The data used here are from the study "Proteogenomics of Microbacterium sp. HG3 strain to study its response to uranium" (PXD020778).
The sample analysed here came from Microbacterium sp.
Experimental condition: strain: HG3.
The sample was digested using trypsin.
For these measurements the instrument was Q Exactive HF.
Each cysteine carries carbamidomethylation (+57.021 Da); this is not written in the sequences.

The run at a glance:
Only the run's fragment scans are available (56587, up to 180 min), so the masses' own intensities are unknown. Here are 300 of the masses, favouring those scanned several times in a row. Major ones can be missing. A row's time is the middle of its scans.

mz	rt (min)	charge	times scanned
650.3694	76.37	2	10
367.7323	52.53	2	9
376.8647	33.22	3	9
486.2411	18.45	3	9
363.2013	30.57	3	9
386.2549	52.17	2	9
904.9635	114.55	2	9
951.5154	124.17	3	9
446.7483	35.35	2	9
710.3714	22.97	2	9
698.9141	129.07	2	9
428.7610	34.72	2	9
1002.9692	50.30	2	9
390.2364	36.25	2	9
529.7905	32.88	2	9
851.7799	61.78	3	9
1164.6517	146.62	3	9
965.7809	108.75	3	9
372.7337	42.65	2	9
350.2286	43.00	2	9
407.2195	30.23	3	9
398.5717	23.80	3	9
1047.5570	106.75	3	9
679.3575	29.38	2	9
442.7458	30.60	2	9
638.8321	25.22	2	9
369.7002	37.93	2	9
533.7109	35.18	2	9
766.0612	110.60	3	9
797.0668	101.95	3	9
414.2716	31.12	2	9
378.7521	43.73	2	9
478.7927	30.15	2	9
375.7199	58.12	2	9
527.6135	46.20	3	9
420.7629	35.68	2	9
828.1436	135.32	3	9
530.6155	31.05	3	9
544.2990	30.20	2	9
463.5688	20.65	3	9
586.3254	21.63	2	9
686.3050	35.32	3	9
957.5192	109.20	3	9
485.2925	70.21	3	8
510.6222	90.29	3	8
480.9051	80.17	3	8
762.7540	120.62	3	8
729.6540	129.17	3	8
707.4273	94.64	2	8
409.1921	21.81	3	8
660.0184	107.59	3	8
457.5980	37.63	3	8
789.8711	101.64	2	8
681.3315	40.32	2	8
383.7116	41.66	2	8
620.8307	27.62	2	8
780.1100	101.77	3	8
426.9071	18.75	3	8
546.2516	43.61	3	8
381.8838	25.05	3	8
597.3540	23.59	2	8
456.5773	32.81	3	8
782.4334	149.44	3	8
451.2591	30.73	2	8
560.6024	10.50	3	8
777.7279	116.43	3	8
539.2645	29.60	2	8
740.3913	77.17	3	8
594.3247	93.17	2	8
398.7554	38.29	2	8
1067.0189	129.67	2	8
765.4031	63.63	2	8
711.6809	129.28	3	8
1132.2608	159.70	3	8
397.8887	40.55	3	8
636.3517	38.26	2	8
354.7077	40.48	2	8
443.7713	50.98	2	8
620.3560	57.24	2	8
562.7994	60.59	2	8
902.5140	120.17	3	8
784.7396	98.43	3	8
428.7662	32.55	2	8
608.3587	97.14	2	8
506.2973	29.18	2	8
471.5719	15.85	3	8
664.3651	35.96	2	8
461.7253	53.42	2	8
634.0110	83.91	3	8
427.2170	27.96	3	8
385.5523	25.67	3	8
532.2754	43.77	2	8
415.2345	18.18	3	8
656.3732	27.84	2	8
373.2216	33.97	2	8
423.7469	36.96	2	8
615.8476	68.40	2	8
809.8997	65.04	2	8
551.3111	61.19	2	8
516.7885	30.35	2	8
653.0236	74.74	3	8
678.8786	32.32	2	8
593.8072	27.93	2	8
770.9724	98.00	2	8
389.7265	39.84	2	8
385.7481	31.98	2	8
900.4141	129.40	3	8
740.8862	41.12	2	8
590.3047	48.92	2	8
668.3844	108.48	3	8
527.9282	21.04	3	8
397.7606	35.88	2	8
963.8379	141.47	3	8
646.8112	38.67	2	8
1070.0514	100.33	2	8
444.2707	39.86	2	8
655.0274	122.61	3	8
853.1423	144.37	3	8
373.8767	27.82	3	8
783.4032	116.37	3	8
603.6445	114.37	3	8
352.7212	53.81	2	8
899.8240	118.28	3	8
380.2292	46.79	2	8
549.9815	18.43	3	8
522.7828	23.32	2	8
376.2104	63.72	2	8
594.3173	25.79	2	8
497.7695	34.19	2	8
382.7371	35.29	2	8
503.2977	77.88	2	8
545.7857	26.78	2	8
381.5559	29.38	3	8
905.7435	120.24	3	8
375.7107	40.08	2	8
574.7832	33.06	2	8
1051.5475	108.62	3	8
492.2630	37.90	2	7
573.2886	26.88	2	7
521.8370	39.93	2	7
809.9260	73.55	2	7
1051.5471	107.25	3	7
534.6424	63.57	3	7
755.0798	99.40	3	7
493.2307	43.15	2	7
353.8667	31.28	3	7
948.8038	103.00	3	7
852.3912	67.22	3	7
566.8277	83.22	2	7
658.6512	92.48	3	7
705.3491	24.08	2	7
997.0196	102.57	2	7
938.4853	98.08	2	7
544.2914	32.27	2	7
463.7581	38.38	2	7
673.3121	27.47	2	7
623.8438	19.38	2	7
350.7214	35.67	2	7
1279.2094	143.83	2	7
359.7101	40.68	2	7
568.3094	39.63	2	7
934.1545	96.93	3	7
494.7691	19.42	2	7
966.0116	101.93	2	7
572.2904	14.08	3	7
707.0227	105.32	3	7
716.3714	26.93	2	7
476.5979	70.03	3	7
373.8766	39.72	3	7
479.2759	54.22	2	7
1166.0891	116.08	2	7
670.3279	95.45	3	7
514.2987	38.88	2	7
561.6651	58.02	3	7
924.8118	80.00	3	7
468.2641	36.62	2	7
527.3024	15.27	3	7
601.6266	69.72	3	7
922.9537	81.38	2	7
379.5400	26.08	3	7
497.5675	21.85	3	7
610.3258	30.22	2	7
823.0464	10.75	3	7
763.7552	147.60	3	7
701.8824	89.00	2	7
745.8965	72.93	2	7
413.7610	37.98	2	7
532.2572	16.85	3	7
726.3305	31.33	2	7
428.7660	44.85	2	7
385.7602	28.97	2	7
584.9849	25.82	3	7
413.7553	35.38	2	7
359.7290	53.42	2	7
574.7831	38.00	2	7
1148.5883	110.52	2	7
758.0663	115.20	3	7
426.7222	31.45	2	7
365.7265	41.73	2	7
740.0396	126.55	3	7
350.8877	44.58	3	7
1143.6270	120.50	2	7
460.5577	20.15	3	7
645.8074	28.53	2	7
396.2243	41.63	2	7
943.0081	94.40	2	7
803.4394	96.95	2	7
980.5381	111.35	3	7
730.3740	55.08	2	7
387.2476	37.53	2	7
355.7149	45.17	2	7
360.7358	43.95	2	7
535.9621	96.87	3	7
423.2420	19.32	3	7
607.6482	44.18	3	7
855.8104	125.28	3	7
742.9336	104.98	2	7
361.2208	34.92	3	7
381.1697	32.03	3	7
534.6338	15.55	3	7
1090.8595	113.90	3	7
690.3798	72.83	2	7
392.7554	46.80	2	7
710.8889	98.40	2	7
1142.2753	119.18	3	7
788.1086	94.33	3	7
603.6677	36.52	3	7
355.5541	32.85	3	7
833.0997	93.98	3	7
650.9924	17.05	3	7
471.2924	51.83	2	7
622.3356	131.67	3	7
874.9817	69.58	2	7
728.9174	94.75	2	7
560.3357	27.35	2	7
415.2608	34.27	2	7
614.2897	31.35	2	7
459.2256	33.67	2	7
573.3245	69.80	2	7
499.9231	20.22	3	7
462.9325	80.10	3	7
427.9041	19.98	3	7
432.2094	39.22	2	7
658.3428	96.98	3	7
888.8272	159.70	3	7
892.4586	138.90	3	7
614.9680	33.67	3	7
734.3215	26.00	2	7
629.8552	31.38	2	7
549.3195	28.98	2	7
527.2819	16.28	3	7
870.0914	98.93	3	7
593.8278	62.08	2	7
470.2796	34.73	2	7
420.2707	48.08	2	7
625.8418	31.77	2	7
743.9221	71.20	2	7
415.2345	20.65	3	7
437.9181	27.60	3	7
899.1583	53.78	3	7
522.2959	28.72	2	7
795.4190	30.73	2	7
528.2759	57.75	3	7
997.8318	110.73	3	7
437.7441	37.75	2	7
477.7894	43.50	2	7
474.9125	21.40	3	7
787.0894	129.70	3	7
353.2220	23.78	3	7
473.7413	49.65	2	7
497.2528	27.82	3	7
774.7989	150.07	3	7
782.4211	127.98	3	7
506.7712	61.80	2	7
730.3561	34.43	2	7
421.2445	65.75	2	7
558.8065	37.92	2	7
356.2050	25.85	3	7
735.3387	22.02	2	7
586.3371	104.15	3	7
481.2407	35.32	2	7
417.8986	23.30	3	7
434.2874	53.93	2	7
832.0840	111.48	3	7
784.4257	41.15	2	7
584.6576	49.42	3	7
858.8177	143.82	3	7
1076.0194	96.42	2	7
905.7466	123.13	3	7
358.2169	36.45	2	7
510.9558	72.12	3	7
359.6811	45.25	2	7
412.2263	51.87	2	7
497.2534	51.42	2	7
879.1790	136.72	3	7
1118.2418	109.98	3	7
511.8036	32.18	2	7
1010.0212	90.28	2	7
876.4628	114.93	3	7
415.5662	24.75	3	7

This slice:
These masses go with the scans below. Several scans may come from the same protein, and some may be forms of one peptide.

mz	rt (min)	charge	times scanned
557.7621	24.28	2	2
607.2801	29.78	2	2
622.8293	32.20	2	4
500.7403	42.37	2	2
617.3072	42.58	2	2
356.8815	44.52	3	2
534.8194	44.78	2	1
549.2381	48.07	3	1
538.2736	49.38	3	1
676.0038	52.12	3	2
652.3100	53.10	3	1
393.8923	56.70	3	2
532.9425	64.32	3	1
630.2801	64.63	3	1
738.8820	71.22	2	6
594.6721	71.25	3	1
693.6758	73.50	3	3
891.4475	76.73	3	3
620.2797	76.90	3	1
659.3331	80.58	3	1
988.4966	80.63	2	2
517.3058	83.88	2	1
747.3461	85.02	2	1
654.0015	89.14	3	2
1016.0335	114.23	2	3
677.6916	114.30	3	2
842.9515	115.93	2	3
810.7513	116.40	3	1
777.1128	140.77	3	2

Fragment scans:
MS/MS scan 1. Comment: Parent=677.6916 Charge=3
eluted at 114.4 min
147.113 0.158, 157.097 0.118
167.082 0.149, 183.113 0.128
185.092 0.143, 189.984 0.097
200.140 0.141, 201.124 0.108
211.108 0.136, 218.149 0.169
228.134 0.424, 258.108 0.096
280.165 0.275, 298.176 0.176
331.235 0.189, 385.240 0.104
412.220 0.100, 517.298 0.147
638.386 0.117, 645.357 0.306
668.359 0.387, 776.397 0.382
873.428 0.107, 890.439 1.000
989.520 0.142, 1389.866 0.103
Explained peaks:
* 147.11 = y_1
* 218.15 = y_2
* 331.24 = y_3
* 517.30 = y_5
* 645.36 = y_6
* 776.40 = y_7
* 890.44 = y_8
* 989.52 = y_9
* 228.13 = b_2
* 412.22 = b_4
* 638.39 = b_6
* 201.12 = y_2-NH3
* 211.11 = b_2-NH3
* 200.14 = a_2
* 157.10 = int PS-CO
* 167.08 = int PS-H2O
* 185.09 = int PS
* 258.11 = int AAD
* 280.17 = int PSI-H2O
* 298.18 = int PSI
Potential peptides: {"INPSILAADFVNMQADLAK": "99%"}

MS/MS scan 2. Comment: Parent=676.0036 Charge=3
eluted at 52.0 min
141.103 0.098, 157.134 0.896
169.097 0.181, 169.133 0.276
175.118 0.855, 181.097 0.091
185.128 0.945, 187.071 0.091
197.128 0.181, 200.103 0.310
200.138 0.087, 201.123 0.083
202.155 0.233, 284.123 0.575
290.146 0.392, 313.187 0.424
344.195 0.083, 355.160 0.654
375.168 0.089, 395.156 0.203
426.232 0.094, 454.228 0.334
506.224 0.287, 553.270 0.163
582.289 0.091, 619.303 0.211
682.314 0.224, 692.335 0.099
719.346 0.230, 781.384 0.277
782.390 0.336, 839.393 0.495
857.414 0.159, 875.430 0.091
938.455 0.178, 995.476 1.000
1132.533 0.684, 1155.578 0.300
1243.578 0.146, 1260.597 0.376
Explained peaks:
* 175.12 = y_1
* 290.15 = y_2
* 506.22 = y_4
* 619.30 = y_5
* 839.39 = y_7
* 938.46 = y_8
* 995.48 = y_9
* 1132.53 = y_10
* 1260.60 = y_11
* 857.41 = y_16++
* 185.13 = b_2
* 313.19 = b_3
* 1243.58 = y_11-NH3
* 157.13 = a_2
* 141.10 = int PA-CO
* 169.10 = int PA
* 187.07 = int AD
* 200.10 = int AQ
* 201.12 = int LS
* 284.12 = int PAD
* 355.16 = int PADA
* 454.23 = int PADAV
* 582.29 = int PADAVQ
Potential peptides: {"IAQPADAVQHGVGYLSEDR": "99%"}
Source protein: Sugar ABC transporter ATP-binding protein (NMQ05_16050, A0ACD4B5C2, Microbacterium maritypicum)
Probable second peptide in the scan: NLM(+15.99)VSAVNDGQVVEGGYTR, 3+, precursor 675.66. Ions: b_3 375.17, y_5 553.27, y_6 682.31, y_7 781.38

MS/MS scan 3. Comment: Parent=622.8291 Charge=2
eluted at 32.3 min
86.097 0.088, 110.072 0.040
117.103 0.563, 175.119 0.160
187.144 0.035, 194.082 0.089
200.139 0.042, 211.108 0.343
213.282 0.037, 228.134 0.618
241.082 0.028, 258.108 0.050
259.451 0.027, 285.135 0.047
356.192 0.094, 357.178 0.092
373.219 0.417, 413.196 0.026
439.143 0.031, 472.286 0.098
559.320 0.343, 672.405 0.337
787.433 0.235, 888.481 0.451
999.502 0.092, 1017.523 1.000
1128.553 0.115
Explained peaks:
* 175.12 = y_1
* 373.22 = y_3
* 472.29 = y_4
* 559.32 = y_5
* 672.41 = y_6
* 787.43 = y_7
* 888.48 = y_8
* 1017.52 = y_9
* 228.13 = b_2
* 357.18 = b_3
* 356.19 = y_3-NH3
* 999.50 = y_9-H2O
* 1128.55 = y_10-NH3
* 211.11 = b_2-NH3
* 200.14 = a_2
* 258.11 = int QE
* 86.10 = L/I immonium
Potential peptides: {"VQETDLSVPTR": "99%"}
Source protein: S9 family peptidase (PWF71_09785, A0AAJ5SJN0, Microbacterium maritypicum)

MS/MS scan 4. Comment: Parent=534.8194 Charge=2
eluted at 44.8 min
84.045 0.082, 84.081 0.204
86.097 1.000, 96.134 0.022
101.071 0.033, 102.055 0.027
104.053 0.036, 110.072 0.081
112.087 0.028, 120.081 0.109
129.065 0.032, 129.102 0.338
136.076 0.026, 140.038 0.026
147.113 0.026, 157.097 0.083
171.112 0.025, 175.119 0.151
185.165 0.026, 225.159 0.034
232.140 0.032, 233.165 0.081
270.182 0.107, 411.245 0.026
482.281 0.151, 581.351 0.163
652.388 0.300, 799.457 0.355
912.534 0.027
Explained peaks:
* 175.12 = y_1
* 411.25 = y_3
* 482.28 = y_4
* 581.35 = y_5
* 652.39 = y_6
* 799.46 = y_7
* 912.53 = y_8
* 157.10 = b_2
* 270.18 = b_3
* 129.10 = a_2
* 171.11 = int AV
* 86.10 = L/I immonium
* 110.07 = H immonium
* 112.09 = R-NH3 immonium
* 120.08 = F immonium
Potential peptides: {"GVIFAVAHVR": "99%"}
Source protein: S9 family peptidase (PWF71_09785, A0AAJ5SJN0, Microbacterium maritypicum)

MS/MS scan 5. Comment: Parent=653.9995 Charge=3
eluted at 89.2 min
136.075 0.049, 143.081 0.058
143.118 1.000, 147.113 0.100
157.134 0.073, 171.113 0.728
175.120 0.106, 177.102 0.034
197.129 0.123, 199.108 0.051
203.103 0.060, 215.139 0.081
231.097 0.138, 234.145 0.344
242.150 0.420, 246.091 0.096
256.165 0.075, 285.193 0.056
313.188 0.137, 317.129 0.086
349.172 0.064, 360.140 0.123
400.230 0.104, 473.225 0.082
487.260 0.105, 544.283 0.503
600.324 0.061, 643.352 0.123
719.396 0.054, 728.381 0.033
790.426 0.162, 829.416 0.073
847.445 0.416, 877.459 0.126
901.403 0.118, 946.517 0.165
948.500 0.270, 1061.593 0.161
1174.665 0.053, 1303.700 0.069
Explained peaks:
* 175.12 = y_1
* 400.23 = y_4
* 487.26 = y_5
* 544.28 = y_6
* 643.35 = y_7
* 790.43 = y_8
* 847.45 = y_9
* 946.52 = y_10
* 246.09 = b_2
* 317.13 = b_3
* 600.32 = b_6
* 901.40 = b_9
* 256.17 = int AAL
Potential peptides: {"MNAALVDGEIVGFVGSGPAR": "90%"}
Source protein: GNAT family N-acetyltransferase (F6W70_01710, A0AAD3ZYN5, Microbacterium maritypicum)
Probable second peptide in the scan: AVAAITEELLASAKEIDSK, 3+, precursor 653.69. Ions: y_1 147.11, b_2 171.11, y_2 234.15, b_3 242.15, b_4 313.19, y_3 349.17, y_6 719.40, y_8 877.46, y_9 948.50, y_10 1061.59, y_11 1174.67

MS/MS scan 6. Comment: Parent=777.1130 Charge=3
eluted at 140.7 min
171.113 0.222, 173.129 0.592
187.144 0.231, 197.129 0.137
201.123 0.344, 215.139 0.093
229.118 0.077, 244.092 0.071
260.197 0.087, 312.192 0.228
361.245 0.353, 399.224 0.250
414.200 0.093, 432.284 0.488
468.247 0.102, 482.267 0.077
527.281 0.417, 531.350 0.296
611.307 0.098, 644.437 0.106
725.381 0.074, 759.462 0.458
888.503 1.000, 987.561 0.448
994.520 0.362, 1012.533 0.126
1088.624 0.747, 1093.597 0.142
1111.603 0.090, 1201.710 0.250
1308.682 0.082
Explained peaks: no assignments
Potential peptides: not identified

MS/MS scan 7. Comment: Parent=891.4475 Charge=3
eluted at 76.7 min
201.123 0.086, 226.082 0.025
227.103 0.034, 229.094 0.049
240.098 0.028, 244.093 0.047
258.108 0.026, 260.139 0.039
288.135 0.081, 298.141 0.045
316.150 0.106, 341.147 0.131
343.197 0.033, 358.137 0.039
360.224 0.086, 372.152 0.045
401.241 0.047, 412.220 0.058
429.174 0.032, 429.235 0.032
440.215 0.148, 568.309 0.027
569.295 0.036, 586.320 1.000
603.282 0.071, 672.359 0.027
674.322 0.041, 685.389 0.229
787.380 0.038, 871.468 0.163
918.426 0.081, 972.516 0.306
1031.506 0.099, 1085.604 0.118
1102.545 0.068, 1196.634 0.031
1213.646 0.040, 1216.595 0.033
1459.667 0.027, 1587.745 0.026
Explained peaks:
* 360.22 = y_3
* 586.32 = y_5
* 685.39 = y_6
* 343.20 = y_6++
* 871.47 = y_7
* 972.52 = y_8
* 1085.60 = y_9
* 201.12 = b_2
* 316.15 = b_3
* 429.24 = b_4
* 672.36 = b_6
* 787.38 = b_7
* 918.43 = b_8
* 1031.51 = b_9
* 1102.55 = b_10
* 1216.60 = b_11
* 1459.67 = b_13
* 1587.75 = b_14
* 568.31 = y_5-H2O
* 569.30 = y_5-NH3
* 1196.63 = y_10-NH3
* 298.14 = b_3-H2O
* 401.24 = a_4
* 226.08 = int NE-H2O
* 227.10 = int PE
* 229.09 = int NN
* 240.10 = int EQ-H2O
* 244.09 = int NE
* 258.11 = int EQ
* 260.14 = int TW-CO
* 288.14 = int TW
* 341.15 = int PEN
* 358.14 = int NNE
* 372.15 = int NEQ
* 429.17 = int ANNE
* 440.22 = int VPEN
Potential peptides: {"VTDIKDDMLANNEQITWVPENVK": "99%"}

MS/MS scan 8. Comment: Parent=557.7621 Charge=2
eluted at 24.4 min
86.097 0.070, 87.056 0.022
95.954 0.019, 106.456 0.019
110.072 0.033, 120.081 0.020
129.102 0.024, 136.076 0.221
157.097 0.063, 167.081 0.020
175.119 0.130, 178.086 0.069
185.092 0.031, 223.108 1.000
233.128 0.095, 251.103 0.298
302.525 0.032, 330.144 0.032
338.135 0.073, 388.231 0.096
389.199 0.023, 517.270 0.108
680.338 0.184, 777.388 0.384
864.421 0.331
Explained peaks:
* 175.12 = y_1
* 388.23 = y_3
* 517.27 = y_4
* 680.34 = y_5
* 777.39 = y_6
* 389.20 = y_6++
* 864.42 = y_7
* 251.10 = b_2
* 338.14 = b_3
* 223.11 = a_2
* 157.10 = int SP-CO
* 167.08 = int SP-H2O
* 185.09 = int SP
* 87.06 = N immonium
* 136.08 = Y immonium
Potential peptides: {"SYSPYENVR": "99%"}
Source protein: S9 family peptidase (PWF71_09785, A0AAJ5SJN0, Microbacterium maritypicum)

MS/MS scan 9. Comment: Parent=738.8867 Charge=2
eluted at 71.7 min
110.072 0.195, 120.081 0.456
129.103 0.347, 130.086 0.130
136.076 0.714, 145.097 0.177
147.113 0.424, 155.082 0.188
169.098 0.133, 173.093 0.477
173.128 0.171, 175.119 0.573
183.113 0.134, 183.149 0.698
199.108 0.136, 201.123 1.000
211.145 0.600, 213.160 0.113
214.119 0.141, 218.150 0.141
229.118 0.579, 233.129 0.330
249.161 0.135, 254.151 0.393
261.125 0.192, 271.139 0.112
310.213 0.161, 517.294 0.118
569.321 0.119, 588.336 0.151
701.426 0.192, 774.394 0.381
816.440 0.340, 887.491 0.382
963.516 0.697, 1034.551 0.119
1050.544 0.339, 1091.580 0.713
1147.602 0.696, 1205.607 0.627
Explained peaks:
* 147.11 = y_1
* 517.29 = y_4
* 588.34 = y_5
* 701.43 = y_6
* 816.44 = y_7
* 963.52 = y_8
* 1034.55 = y_9
* 1091.58 = y_10
* 1205.61 = y_11
* 173.09 = b_2
* 129.10 = y_1-H2O
* 130.09 = y_1-NH3
* 155.08 = b_2-H2O
* 254.15 = b_3-H2O
* 145.10 = a_2
* 271.14 = int VNG
* 120.08 = F immonium
Potential peptides: {"ATVNGAFDLAQLEK": "99%"}

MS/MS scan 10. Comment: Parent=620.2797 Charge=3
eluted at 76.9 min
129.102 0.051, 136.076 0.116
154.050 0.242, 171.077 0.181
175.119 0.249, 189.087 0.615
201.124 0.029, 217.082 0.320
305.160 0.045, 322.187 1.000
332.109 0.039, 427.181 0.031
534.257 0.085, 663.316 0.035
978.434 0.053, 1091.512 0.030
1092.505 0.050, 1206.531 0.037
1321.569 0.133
Explained peaks:
* 175.12 = y_1
* 322.19 = y_2
* 663.32 = y_5
* 217.08 = b_2
* 332.11 = b_3
* 305.16 = y_2-NH3
* 189.09 = a_2
Potential peptides: {"SEDDLAFFRDEPDFR": "90%"}

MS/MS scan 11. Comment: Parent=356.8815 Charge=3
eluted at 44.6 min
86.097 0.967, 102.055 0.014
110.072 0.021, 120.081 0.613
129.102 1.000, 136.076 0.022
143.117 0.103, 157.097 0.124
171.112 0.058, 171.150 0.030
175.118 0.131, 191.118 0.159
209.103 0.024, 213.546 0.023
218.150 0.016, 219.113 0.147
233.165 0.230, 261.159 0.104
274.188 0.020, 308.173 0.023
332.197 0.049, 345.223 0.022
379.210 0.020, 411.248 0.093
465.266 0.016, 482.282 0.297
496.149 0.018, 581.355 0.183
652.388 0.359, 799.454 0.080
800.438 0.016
The same neutral mass as scan 4, in a different charge state and at about the same time. Shared peaks include that scan's b_2, y_1, y_3, y_4, y_5, y_6 and y_7.
Explained peaks:
* 175.12 = y_1
* 274.19 = y_2
* 411.25 = y_3
* 482.28 = y_4
* 581.36 = y_5
* 652.39 = y_6
* 799.45 = y_7
* 157.10 = b_2
* 129.10 = a_2
* 143.12 = int AV-CO
* 171.11 = int AV
* 191.12 = int FA-CO
* 209.10 = int AH
* 219.11 = int FA
* 233.17 = int IF-CO
* 261.16 = int IF
* 308.17 = int VAH
* 332.20 = int IFA
* 379.21 = int AVAH
* 86.10 = L/I immonium
* 110.07 = H immonium
* 120.08 = F immonium
Potential peptides: {"GVIFAVAHVR": "99%"}
Source protein: S9 family peptidase (PWF71_09785, A0AAJ5SJN0, Microbacterium maritypicum)

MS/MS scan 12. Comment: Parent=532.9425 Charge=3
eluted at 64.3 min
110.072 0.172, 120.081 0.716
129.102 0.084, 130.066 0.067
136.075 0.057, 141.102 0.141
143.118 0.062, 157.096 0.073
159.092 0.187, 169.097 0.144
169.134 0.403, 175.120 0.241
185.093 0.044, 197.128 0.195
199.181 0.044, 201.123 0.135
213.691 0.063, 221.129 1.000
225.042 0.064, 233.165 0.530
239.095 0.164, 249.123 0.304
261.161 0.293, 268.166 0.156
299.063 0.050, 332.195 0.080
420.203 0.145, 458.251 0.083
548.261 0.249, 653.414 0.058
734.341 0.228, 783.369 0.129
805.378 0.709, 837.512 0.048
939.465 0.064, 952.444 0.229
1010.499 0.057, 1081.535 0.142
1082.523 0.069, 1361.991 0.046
Explained peaks:
* 175.12 = y_1
* 458.25 = y_3
* 783.37 = y_6
* 939.47 = y_8
* 1010.50 = y_9
* 1081.54 = y_10
* 249.12 = b_2
* 221.13 = a_2
* 129.10 = int GV-CO
* 141.10 = int AP-CO
* 157.10 = int GV
* 169.10 = int AP
* 169.13 = int PV-CO
* 197.13 = int PV
* 268.17 = int APV
* 110.07 = H immonium
* 120.08 = F immonium
* 159.09 = W immonium
Potential peptides: {"TFAPVAAGVGHMPWR": "99%"}
Source protein: VTT domain-containing protein (MLI01_11750, A0A4Y4B7A7, Microbacterium maritypicum)

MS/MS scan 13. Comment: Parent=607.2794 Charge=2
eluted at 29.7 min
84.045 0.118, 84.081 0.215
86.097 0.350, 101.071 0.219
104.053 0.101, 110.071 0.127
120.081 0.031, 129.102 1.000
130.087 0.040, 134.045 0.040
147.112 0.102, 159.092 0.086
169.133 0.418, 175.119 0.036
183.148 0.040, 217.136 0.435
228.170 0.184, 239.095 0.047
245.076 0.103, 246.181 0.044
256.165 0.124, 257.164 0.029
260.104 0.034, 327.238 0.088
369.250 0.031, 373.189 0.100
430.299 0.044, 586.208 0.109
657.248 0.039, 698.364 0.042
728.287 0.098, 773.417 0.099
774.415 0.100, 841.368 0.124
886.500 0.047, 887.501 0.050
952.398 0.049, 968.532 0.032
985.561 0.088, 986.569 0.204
Explained peaks:
* 134.05 = y_1
* 586.21 = y_5
* 657.25 = y_6
* 728.29 = y_7
* 841.37 = y_8
* 373.19 = b_3
* 245.08 = y_2-H2O
* 952.40 = y_9-NH3
* 217.14 = a_2
* 256.17 = int LAA
* 84.05 = E-H2O immonium
* 86.10 = L/I immonium
* 101.07 = Q immonium
* 104.05 = M immonium
* 110.07 = H immonium
Potential peptides: {"IMQLAAHGEED": "99%"}
Source protein: Sugar ABC transporter ATP-binding protein (NMQ05_16050, A0ACD4B5C2, Microbacterium maritypicum)
Probable second peptide in the scan: VKVLGNGDIAVK, 2+, precursor 606.87. Ions: y_1 147.11, b_2 228.17, y_2 246.18, b_3 327.24, y_4 430.30, y_8 773.42, y_9 886.50, y_10 985.56

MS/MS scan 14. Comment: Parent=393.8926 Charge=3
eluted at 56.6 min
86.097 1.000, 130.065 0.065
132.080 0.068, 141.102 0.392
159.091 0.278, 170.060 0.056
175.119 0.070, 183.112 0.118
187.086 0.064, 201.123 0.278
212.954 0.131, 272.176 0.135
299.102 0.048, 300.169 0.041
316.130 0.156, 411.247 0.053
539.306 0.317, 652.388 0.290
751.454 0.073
Explained peaks:
* 175.12 = y_1
* 411.25 = y_3
* 539.31 = y_5
* 652.39 = y_6
* 751.45 = y_7
* 300.17 = b_2
* 272.18 = a_2
* 316.13 = int WE
* 86.10 = L/I immonium
* 159.09 = W immonium
Potential peptides: {"LWEVLGAHVR": "99%"}

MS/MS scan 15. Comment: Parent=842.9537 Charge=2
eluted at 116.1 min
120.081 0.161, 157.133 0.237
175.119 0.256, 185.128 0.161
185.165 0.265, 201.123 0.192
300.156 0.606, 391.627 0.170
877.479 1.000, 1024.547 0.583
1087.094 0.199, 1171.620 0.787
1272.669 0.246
Explained peaks:
* 175.12 = y_1
* 877.48 = y_7
* 1024.55 = y_8
* 1171.62 = y_9
* 1272.67 = y_10
* 185.13 = b_2
* 300.16 = b_3
* 157.13 = a_2
* 201.12 = int TV
* 120.08 = F immonium
Potential peptides: {"ALDLTFFPELYTVR": "99%"}
Source protein: Tryptophan 2,3-dioxygenase (kynA, A0AAJ5VA37, Microbacterium maritypicum)

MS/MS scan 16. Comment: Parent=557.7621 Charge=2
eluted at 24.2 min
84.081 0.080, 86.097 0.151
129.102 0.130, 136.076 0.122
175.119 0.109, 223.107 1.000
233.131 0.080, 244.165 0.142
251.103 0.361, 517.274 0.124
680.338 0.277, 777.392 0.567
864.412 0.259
Same precursor as scan 8 and at about the same time. Recurring here: scan 8's b_2, y_1, y_4, y_5 and y_6.
Explained peaks:
* 175.12 = y_1
* 517.27 = y_4
* 680.34 = y_5
* 777.39 = y_6
* 251.10 = b_2
* 223.11 = a_2
* 136.08 = Y immonium
Potential peptides: {"SYSPYENVR": "99%"}
Source protein: S9 family peptidase (PWF71_09785, A0AAJ5SJN0, Microbacterium maritypicum)

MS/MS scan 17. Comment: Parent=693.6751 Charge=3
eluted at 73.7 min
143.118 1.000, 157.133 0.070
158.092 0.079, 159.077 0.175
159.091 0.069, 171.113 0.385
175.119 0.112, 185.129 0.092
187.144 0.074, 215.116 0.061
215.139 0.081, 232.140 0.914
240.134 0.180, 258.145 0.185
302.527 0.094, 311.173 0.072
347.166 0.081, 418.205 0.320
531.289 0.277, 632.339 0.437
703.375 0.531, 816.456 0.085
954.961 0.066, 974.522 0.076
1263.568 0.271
Explained peaks:
* 175.12 = y_1
* 232.14 = y_2
* 347.17 = y_3
* 418.21 = y_4
* 531.29 = y_5
* 632.34 = y_6
* 703.38 = y_7
* 816.46 = y_8
* 974.52 = y_10
* 954.96 = y_19++
* 171.11 = b_2
* 258.15 = b_3
* 1263.57 = b_13
* 158.09 = y_1-NH3
* 215.12 = y_2-NH3
* 240.13 = b_3-H2O
* 311.17 = b_4-H2O
* 143.12 = a_2
* 157.13 = int AI-CO
* 159.08 = int SA
* 185.13 = int AI
* 187.14 = int TL-CO
* 215.14 = int TL
Potential peptides: {"GLSADGEGRFDSAIATLADGR": "99%"}

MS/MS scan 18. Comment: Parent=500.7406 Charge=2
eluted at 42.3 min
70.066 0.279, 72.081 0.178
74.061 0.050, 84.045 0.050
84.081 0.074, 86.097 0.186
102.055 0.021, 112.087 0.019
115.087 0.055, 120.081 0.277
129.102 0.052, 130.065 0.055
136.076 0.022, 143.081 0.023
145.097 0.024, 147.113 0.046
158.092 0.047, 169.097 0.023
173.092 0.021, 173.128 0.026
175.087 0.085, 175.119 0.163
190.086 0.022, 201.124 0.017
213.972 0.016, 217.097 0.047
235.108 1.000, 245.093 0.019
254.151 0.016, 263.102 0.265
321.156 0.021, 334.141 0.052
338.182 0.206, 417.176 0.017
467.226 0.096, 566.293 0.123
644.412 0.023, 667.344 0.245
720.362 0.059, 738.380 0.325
Explained peaks:
* 175.12 = y_1
* 338.18 = y_2
* 467.23 = y_3
* 566.29 = y_4
* 667.34 = y_5
* 738.38 = y_6
* 263.10 = b_2
* 334.14 = b_3
* 158.09 = y_1-NH3
* 321.16 = y_2-NH3
* 720.36 = y_6-H2O
* 245.09 = b_2-H2O
* 417.18 = b_4-H2O
* 235.11 = a_2
* 145.10 = int AT-CO
* 173.09 = int AT
* 173.13 = int TV-CO
* 201.12 = int TV
* 72.08 = V immonium
* 74.06 = T immonium
* 84.05 = E-H2O immonium
* 102.06 = E immonium
* 112.09 = R-NH3 immonium
* 120.08 = F immonium
* 136.08 = Y immonium
Potential peptides: {"DFATVEYR": "99%"}
Source protein: S9 family peptidase (PWF71_09785, A0AAJ5SJN0, Microbacterium maritypicum)

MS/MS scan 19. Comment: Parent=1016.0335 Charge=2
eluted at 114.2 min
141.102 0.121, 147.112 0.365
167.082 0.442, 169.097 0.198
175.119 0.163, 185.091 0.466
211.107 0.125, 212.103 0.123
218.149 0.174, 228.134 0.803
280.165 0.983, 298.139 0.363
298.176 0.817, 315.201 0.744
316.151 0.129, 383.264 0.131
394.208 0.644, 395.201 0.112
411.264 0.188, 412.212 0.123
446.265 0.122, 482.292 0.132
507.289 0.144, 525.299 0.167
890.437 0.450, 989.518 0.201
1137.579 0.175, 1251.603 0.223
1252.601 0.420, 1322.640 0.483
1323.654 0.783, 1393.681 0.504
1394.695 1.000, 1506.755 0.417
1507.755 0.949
Same neutral mass as scan 1, at another charge and at about the same time. Shared peaks include that scan's b_2, b_4, y_1, y_2, y_8 and y_9.
Explained peaks:
* 147.11 = y_1
* 218.15 = y_2
* 446.27 = y_4
* 890.44 = y_8
* 989.52 = y_9
* 1251.60 = y_11
* 1322.64 = y_12
* 1393.68 = y_13
* 1506.76 = y_14
* 228.13 = b_2
* 412.21 = b_4
* 525.30 = b_5
* 211.11 = b_2-NH3
* 394.21 = b_4-H2O
* 507.29 = b_5-H2O
* 280.17 = int PSI-H2O
* 298.18 = int PSI
Potential peptides: {"INPSILAADFVNMQADLAK": "99%"}

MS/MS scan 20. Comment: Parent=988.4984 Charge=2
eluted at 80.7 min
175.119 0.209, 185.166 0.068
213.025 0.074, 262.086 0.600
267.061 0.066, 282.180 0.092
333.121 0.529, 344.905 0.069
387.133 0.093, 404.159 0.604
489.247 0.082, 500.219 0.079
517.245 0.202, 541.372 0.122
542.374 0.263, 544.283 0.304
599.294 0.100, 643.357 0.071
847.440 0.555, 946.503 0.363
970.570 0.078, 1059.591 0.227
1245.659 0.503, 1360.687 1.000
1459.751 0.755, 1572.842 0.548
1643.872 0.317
Compared with scan 5, the neutral mass is about 16.01 Da heavier. Shared peaks include scan 5's y_1, y_6, y_7, y_9 and y_10.
Explained peaks:
* 175.12 = y_1
* 544.28 = y_6
* 643.36 = y_7
* 847.44 = y_9
* 946.50 = y_10
* 1059.59 = y_11
* 1245.66 = y_13
* 1360.69 = y_14
* 1459.75 = y_15
* 1572.84 = y_16
* 1643.87 = y_17
* 262.09 = b_2
* 333.12 = b_3
* 404.16 = b_4
* 517.25 = b_5
* 387.13 = b_4-NH3
* 500.22 = b_5-NH3
* 489.25 = a_5
Potential peptides: {"M(+15.99)NAALVDGEIVGFVGSGPAR": "99%"}
Source protein: GNAT family N-acetyltransferase (F6W70_01710, A0AAD3ZYN5, Microbacterium maritypicum)

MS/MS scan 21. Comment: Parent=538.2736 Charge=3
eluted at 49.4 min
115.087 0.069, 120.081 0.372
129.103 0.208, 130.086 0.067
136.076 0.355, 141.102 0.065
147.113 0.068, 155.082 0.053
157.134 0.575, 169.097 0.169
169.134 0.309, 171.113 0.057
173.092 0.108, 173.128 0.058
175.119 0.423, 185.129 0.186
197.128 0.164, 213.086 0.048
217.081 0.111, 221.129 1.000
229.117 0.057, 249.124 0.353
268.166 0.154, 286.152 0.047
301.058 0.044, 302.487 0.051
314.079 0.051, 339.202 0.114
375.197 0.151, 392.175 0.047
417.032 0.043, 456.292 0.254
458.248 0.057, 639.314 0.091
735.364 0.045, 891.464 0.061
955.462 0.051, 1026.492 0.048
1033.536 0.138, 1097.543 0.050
Compared with scan 12, this peptide measures about 15.99 Da heavier. Shared peaks include scan 12's b_2, y_1 and y_3. Shifted by that mass: scan 12's y_8 to 955.46, y_9 to 1026.49, y_10 to 1097.54.
Explained peaks:
* 175.12 = y_1
* 458.25 = y_3
* 955.46 = y_8
* 1026.49 = y_9
* 1097.54 = y_10
* 249.12 = b_2
* 891.46 = y_8-CH4SO
* 1033.54 = y_10-CH4SO
* 221.13 = a_2
* 268.17 = int APV
* 339.20 = int APVA
* 120.08 = F immonium
Potential peptides: {"TFAPVAAGVGHM(+15.99)PWR": "90%"}
Source protein: VTT domain-containing protein (MLI01_11750, A0A4Y4B7A7, Microbacterium maritypicum)

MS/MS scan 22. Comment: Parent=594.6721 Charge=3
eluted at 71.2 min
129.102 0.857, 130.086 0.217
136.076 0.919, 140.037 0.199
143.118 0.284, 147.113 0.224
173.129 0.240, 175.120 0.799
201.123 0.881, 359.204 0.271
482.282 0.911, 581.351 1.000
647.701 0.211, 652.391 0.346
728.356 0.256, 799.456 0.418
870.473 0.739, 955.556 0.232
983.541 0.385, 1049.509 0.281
Relative to scan 4, this peptide measures about 713.37 Da heavier. The peaks in common include scan 4's y_1, y_4, y_5, y_6 and y_7. Moved by the same mass: scan 4's b_2 to 870.47 (b_8 here), b_3 to 983.54 (b_9 here).
Explained peaks:
* 175.12 = y_1
* 482.28 = y_4
* 581.35 = y_5
* 652.39 = y_6
* 799.46 = y_7
* 201.12 = b_2
* 870.47 = b_8
* 983.54 = b_9
* 173.13 = a_2
* 955.56 = a_9
Potential peptides: {"LSELDRGVIFAVAHVR": "90%"}
Source protein: S9 family peptidase (PWF71_09785, A0AAJ5SJN0, Microbacterium maritypicum)

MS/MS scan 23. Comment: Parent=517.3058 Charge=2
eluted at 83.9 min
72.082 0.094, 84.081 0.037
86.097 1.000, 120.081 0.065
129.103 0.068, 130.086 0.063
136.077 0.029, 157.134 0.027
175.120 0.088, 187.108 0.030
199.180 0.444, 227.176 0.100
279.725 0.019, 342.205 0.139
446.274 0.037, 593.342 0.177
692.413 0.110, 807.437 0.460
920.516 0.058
Explained peaks:
* 175.12 = y_1
* 446.27 = y_4
* 593.34 = y_5
* 692.41 = y_6
* 807.44 = y_7
* 920.52 = y_8
* 227.18 = b_2
* 342.21 = b_3
* 199.18 = a_2
* 72.08 = V immonium
* 86.10 = L/I immonium
* 120.08 = F immonium
Potential peptides: {"LLDVFTGLR": "99%"}

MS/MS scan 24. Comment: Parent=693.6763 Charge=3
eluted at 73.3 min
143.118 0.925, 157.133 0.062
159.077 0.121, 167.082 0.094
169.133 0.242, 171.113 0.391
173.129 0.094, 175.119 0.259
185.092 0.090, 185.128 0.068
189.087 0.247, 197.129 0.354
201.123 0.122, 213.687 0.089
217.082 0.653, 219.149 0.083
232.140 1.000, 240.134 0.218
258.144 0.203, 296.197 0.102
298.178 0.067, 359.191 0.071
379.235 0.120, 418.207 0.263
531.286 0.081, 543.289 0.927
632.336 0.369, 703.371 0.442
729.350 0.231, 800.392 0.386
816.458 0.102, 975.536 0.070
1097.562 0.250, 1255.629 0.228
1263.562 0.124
Same precursor as scan 17 and at about the same time. Recurring here: that scan's b_13, y_1, y_2, y_4, y_5, y_6, y_7 and y_8.
Explained peaks:
* 175.12 = y_1
* 232.14 = y_2
* 418.21 = y_4
* 531.29 = y_5
* 632.34 = y_6
* 703.37 = y_7
* 816.46 = y_8
* 171.11 = b_2
* 258.14 = b_3
* 1263.56 = b_13
* 240.13 = b_3-H2O
* 143.12 = a_2
* 157.13 = int AI-CO
* 159.08 = int SA
* 173.13 = int LS-CO
* 185.13 = int AI
* 201.12 = int LS
Potential peptides: {"GLSADGEGRFDSAIATLADGR": "90%"}
Probable second peptide in the scan: SEIPVVTVGTPSIAADPEAAR, 3+, precursor 694.04. Ions: b_2 217.08, y_5 543.29, y_7 729.35, y_8 800.39, y_11 1097.56, y_13 1255.63

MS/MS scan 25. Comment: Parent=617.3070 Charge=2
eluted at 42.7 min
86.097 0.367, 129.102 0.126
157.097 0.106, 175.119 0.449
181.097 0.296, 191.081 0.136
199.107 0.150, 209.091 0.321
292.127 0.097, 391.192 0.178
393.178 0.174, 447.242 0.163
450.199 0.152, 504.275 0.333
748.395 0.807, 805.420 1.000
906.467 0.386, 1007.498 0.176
Explained peaks:
* 175.12 = y_1
* 391.19 = y_3
* 504.28 = y_4
* 748.40 = y_6
* 805.42 = y_7
* 906.47 = y_8
* 1007.50 = y_9
* 209.09 = b_2-H2O
* 199.11 = a_2
* 86.10 = L/I immonium
Potential peptides: {"EPTTGPFLSER": "99%"}
Source protein: Sugar ABC transporter ATP-binding protein (NMQ05_16050, A0ACD4B5C2, Microbacterium maritypicum)

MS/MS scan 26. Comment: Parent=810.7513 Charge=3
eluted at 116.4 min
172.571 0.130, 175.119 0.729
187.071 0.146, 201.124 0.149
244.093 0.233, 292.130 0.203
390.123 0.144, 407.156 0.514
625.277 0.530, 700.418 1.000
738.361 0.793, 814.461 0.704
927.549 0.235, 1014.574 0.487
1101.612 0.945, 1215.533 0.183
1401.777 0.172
Explained peaks: no assignments
Potential peptides: unknown
Seems to contain ions of: GHDIAMIYQDALSSLNPAMLIR, 3+, precursor 810.42. Ions: y_1 175.12, b_6 625.28, y_6 700.42, b_7 738.36, y_7 814.46, y_8 927.55, y_9 1014.57, y_10 1101.61

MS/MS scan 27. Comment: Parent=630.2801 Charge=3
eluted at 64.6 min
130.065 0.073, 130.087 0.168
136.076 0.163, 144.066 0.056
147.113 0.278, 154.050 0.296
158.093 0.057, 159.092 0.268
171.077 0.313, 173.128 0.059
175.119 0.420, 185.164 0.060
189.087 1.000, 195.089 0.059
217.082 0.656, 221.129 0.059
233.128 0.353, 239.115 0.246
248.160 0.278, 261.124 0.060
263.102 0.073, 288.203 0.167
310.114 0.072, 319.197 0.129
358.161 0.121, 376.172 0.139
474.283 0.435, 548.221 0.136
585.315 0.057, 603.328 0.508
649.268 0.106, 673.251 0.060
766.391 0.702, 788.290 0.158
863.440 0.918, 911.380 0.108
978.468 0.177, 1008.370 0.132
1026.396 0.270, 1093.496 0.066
Explained peaks:
* 175.12 = y_1
* 288.20 = y_2
* 474.28 = y_3
* 603.33 = y_4
* 766.39 = y_5
* 863.44 = y_6
* 978.47 = y_7
* 1093.50 = y_8
* 239.12 = b_2
* 376.17 = b_3
* 548.22 = b_5
* 649.27 = b_6
* 1026.40 = b_9
* 158.09 = y_1-NH3
* 585.32 = y_4-H2O
* 358.16 = b_3-H2O
* 1008.37 = b_9-H2O
* 189.09 = int DT-CO
* 195.09 = int HG
* 217.08 = int DT
* 233.13 = int PY-CO
* 261.12 = int PY
* 263.10 = int FD
* 310.11 = int HGD
* 136.08 = Y immonium
* 159.09 = W immonium
Potential peptides: {"THHGDTFDDPYEWLR": "99%"}
Source protein: S9 family peptidase (PWF71_09785, A0AAJ5SJN0, Microbacterium maritypicum)

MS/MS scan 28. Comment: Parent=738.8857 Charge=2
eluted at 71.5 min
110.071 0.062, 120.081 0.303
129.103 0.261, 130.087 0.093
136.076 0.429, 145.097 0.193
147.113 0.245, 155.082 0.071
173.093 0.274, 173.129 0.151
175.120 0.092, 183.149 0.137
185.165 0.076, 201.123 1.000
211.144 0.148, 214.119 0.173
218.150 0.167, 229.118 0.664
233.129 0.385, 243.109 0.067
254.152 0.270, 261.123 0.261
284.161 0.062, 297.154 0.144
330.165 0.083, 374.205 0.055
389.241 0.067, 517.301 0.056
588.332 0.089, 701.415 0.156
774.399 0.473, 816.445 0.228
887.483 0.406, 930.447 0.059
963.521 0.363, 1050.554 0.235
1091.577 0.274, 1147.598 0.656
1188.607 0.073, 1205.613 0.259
Same precursor as scan 9 and at about the same time. Shared peaks include that scan's y_1, y_4, y_5, y_6, y_7, y_8, y_10 and y_11.
Explained peaks:
* 147.11 = y_1
* 389.24 = y_3
* 517.30 = y_4
* 588.33 = y_5
* 701.42 = y_6
* 816.45 = y_7
* 963.52 = y_8
* 1091.58 = y_10
* 1205.61 = y_11
* 173.09 = b_2
* 129.10 = y_1-H2O
* 130.09 = y_1-NH3
* 1188.61 = y_11-NH3
* 155.08 = b_2-H2O
* 254.15 = b_3-H2O
* 145.10 = a_2
* 243.11 = int NGA
* 120.08 = F immonium
Potential peptides: {"ATVNGAFDLAQLEK": "99%"}
Probable second peptide in the scan: DLTPYLGQEIEAK, 2+, precursor 738.88. Ions: y_2 218.15, b_2 229.12, b_3 330.17, y_7 774.40, y_8 887.48, y_9 1050.55, y_10 1147.60

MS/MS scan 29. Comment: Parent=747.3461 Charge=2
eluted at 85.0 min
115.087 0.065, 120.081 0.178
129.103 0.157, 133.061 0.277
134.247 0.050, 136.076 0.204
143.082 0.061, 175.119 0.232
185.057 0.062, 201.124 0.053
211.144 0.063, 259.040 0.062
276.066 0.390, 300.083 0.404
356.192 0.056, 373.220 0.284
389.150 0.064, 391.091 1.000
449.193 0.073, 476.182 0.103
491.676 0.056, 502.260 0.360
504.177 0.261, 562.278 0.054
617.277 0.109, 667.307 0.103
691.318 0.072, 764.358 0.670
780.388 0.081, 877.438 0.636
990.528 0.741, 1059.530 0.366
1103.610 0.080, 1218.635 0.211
Explained peaks:
* 175.12 = y_1
* 373.22 = y_3
* 502.26 = y_4
* 764.36 = y_6
* 877.44 = y_7
* 990.53 = y_8
* 1103.61 = y_9
* 1218.64 = y_10
* 276.07 = b_2
* 391.09 = b_3
* 504.18 = b_4
* 356.19 = y_3-NH3
* 476.18 = a_4
* 389.15 = int CDI
* 120.08 = F immonium
Potential peptides: {"DCDILIFDEPTR": "90%"}
Source protein: Sugar ABC transporter ATP-binding protein (NMQ05_16050, A0ACD4B5C2, Microbacterium maritypicum)
Probable second peptide in the scan: EHLSEALESLAPTAVELGCGR, 3+, precursor 747.04. Ions: y_4 449.19, y_5 562.28, b_6 667.31, y_6 691.32, b_7 780.39, y_10 1059.53

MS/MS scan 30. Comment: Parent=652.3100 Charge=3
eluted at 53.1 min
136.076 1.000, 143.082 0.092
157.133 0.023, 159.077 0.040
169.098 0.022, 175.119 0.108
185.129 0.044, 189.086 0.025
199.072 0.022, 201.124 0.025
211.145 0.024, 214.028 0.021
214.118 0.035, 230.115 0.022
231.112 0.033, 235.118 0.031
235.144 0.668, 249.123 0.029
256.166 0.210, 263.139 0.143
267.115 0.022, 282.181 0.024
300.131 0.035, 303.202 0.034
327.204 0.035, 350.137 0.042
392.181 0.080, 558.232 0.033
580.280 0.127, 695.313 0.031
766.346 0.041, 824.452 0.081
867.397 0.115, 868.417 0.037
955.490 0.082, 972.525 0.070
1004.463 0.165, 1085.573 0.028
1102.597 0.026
Explained peaks:
* 175.12 = y_1
* 580.28 = y_6
* 695.31 = y_7
* 766.35 = y_8
* 867.40 = y_9
* 1004.46 = y_10
* 263.14 = b_2
* 392.18 = b_3
* 235.14 = a_2
* 157.13 = int AI-CO
* 185.13 = int AI
* 300.13 = int GGNA
* 136.08 = Y immonium
Potential peptides: {"YVEFGGNAIHTADGFSGGR": "90%"}
Source protein: Aldo/keto reductase (PWF71_09635, A0AAJ5SJL3, Microbacterium maritypicum)
Probable second peptide in the scan: DAYMSATYVVGK, 2+, precursor 652.82. Ions: y_3 303.20, b_3 350.14, y_8 824.45, y_9 955.49

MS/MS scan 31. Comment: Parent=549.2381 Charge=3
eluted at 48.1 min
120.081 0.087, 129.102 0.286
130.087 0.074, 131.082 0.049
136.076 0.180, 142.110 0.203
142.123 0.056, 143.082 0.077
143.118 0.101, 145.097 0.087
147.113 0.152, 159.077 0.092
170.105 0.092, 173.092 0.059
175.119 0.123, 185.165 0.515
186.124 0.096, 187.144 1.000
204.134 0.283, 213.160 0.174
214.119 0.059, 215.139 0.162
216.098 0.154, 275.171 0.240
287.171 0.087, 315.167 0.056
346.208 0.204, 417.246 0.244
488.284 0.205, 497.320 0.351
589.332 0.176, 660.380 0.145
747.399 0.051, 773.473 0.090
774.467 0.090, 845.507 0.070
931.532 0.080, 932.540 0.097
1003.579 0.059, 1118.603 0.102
Explained peaks:
* 175.12 = y_1
* 417.25 = y_3
* 315.17 = y_5++
* 159.08 = b_2
* 216.10 = b_3
* 131.08 = a_2
Potential peptides: {"GTGAADDAGDDADPELR": "40%"}

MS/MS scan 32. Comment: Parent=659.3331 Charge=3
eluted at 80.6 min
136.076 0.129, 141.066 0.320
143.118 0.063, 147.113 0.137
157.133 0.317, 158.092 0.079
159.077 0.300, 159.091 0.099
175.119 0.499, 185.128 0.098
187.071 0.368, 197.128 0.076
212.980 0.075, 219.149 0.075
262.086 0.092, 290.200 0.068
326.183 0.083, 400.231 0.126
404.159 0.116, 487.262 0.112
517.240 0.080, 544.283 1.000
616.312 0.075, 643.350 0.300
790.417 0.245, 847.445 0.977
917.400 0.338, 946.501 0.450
The same neutral mass as scan 20, at another charge and at about the same time. The peaks in common include scan 20's b_2, b_4, b_5, y_1, y_6, y_7, y_9 and y_10.
Explained peaks:
* 175.12 = y_1
* 400.23 = y_4
* 487.26 = y_5
* 544.28 = y_6
* 643.35 = y_7
* 790.42 = y_8
* 847.45 = y_9
* 946.50 = y_10
* 262.09 = b_2
* 404.16 = b_4
* 517.24 = b_5
* 616.31 = b_6
* 917.40 = b_9
* 158.09 = y_1-NH3
* 326.18 = y_3-NH3
* 157.13 = int AL-CO
* 159.08 = int GE-CO
* 185.13 = int AL
* 187.07 = int GE
Potential peptides: {"M(+15.99)NAALVDGEIVGFVGSGPAR": "99%"}
Source protein: GNAT family N-acetyltransferase (F6W70_01710, A0AAD3ZYN5, Microbacterium maritypicum)

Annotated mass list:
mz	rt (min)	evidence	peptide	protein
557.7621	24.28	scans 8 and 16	SYSPYENVR	S9 family peptidase (A0AAJ5SJN0)
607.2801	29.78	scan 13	IMQLAAHGEED	Sugar ABC transporter ATP-binding protein (A0ACD4B5C2)
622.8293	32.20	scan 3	VQETDLSVPTR	S9 family peptidase (A0AAJ5SJN0)
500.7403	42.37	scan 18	DFATVEYR	S9 family peptidase (A0AAJ5SJN0)
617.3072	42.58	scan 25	EPTTGPFLSER	Sugar ABC transporter ATP-binding protein (A0ACD4B5C2)
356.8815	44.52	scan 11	GVIFAVAHVR	S9 family peptidase (A0AAJ5SJN0)
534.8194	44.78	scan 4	GVIFAVAHVR	S9 family peptidase (A0AAJ5SJN0)
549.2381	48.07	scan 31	GTGAADDAGDDADPELR (only a guess)	-
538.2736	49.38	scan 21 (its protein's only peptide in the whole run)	TFAPVAAGVGHM(+15.99)PWR	VTT domain-containing protein (A0A4Y4B7A7) (rests on one peptide)
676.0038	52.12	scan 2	IAQPADAVQHGVGYLSEDR	Sugar ABC transporter ATP-binding protein (A0ACD4B5C2)
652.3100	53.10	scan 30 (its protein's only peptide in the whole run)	YVEFGGNAIHTADGFSGGR	Aldo/keto reductase (A0AAJ5SJL3) (rests on one peptide)
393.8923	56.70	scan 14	LWEVLGAHVR	-
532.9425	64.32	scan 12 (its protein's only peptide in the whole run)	TFAPVAAGVGHMPWR	VTT domain-containing protein (A0A4Y4B7A7) (rests on one peptide)
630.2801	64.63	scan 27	THHGDTFDDPYEWLR	S9 family peptidase (A0AAJ5SJN0)
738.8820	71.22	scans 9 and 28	ATVNGAFDLAQLEK	-
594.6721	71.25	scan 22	LSELDRGVIFAVAHVR	S9 family peptidase (A0AAJ5SJN0)
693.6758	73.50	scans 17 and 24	GLSADGEGRFDSAIATLADGR	-
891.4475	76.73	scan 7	VTDIKDDMLANNEQITWVPENVK	-
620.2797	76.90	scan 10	SEDDLAFFRDEPDFR	-
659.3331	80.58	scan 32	M(+15.99)NAALVDGEIVGFVGSGPAR	GNAT family N-acetyltransferase (A0AAD3ZYN5)
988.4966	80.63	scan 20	M(+15.99)NAALVDGEIVGFVGSGPAR	GNAT family N-acetyltransferase (A0AAD3ZYN5)
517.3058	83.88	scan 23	LLDVFTGLR	-
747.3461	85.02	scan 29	DCDILIFDEPTR	Sugar ABC transporter ATP-binding protein (A0ACD4B5C2)
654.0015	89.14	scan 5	MNAALVDGEIVGFVGSGPAR	GNAT family N-acetyltransferase (A0AAD3ZYN5)
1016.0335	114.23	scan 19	INPSILAADFVNMQADLAK	-
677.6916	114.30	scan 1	INPSILAADFVNMQADLAK	-
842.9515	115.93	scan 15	ALDLTFFPELYTVR	kynA
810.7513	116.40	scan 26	unassigned	-
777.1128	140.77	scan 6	unassigned	-

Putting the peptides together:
- Scans 2, 13, 25 and 29: 4 peptides of Sugar ABC transporter ATP-binding protein (NMQ05_16050, A0ACD4B5C2, Microbacterium maritypicum). These scans cover residues 106-116, 321-339, 416-427 and 490-500 of its 500 residues.
- Scans 3, 4, 8, 11, 16, 18, 22 and 27: 6 peptides of S9 family peptidase (PWF71_09785, A0AAJ5SJN0, Microbacterium maritypicum). These scans cover residues 15-29, 69-79, 341-348, 486-501 and 613-621 of its 699 residues.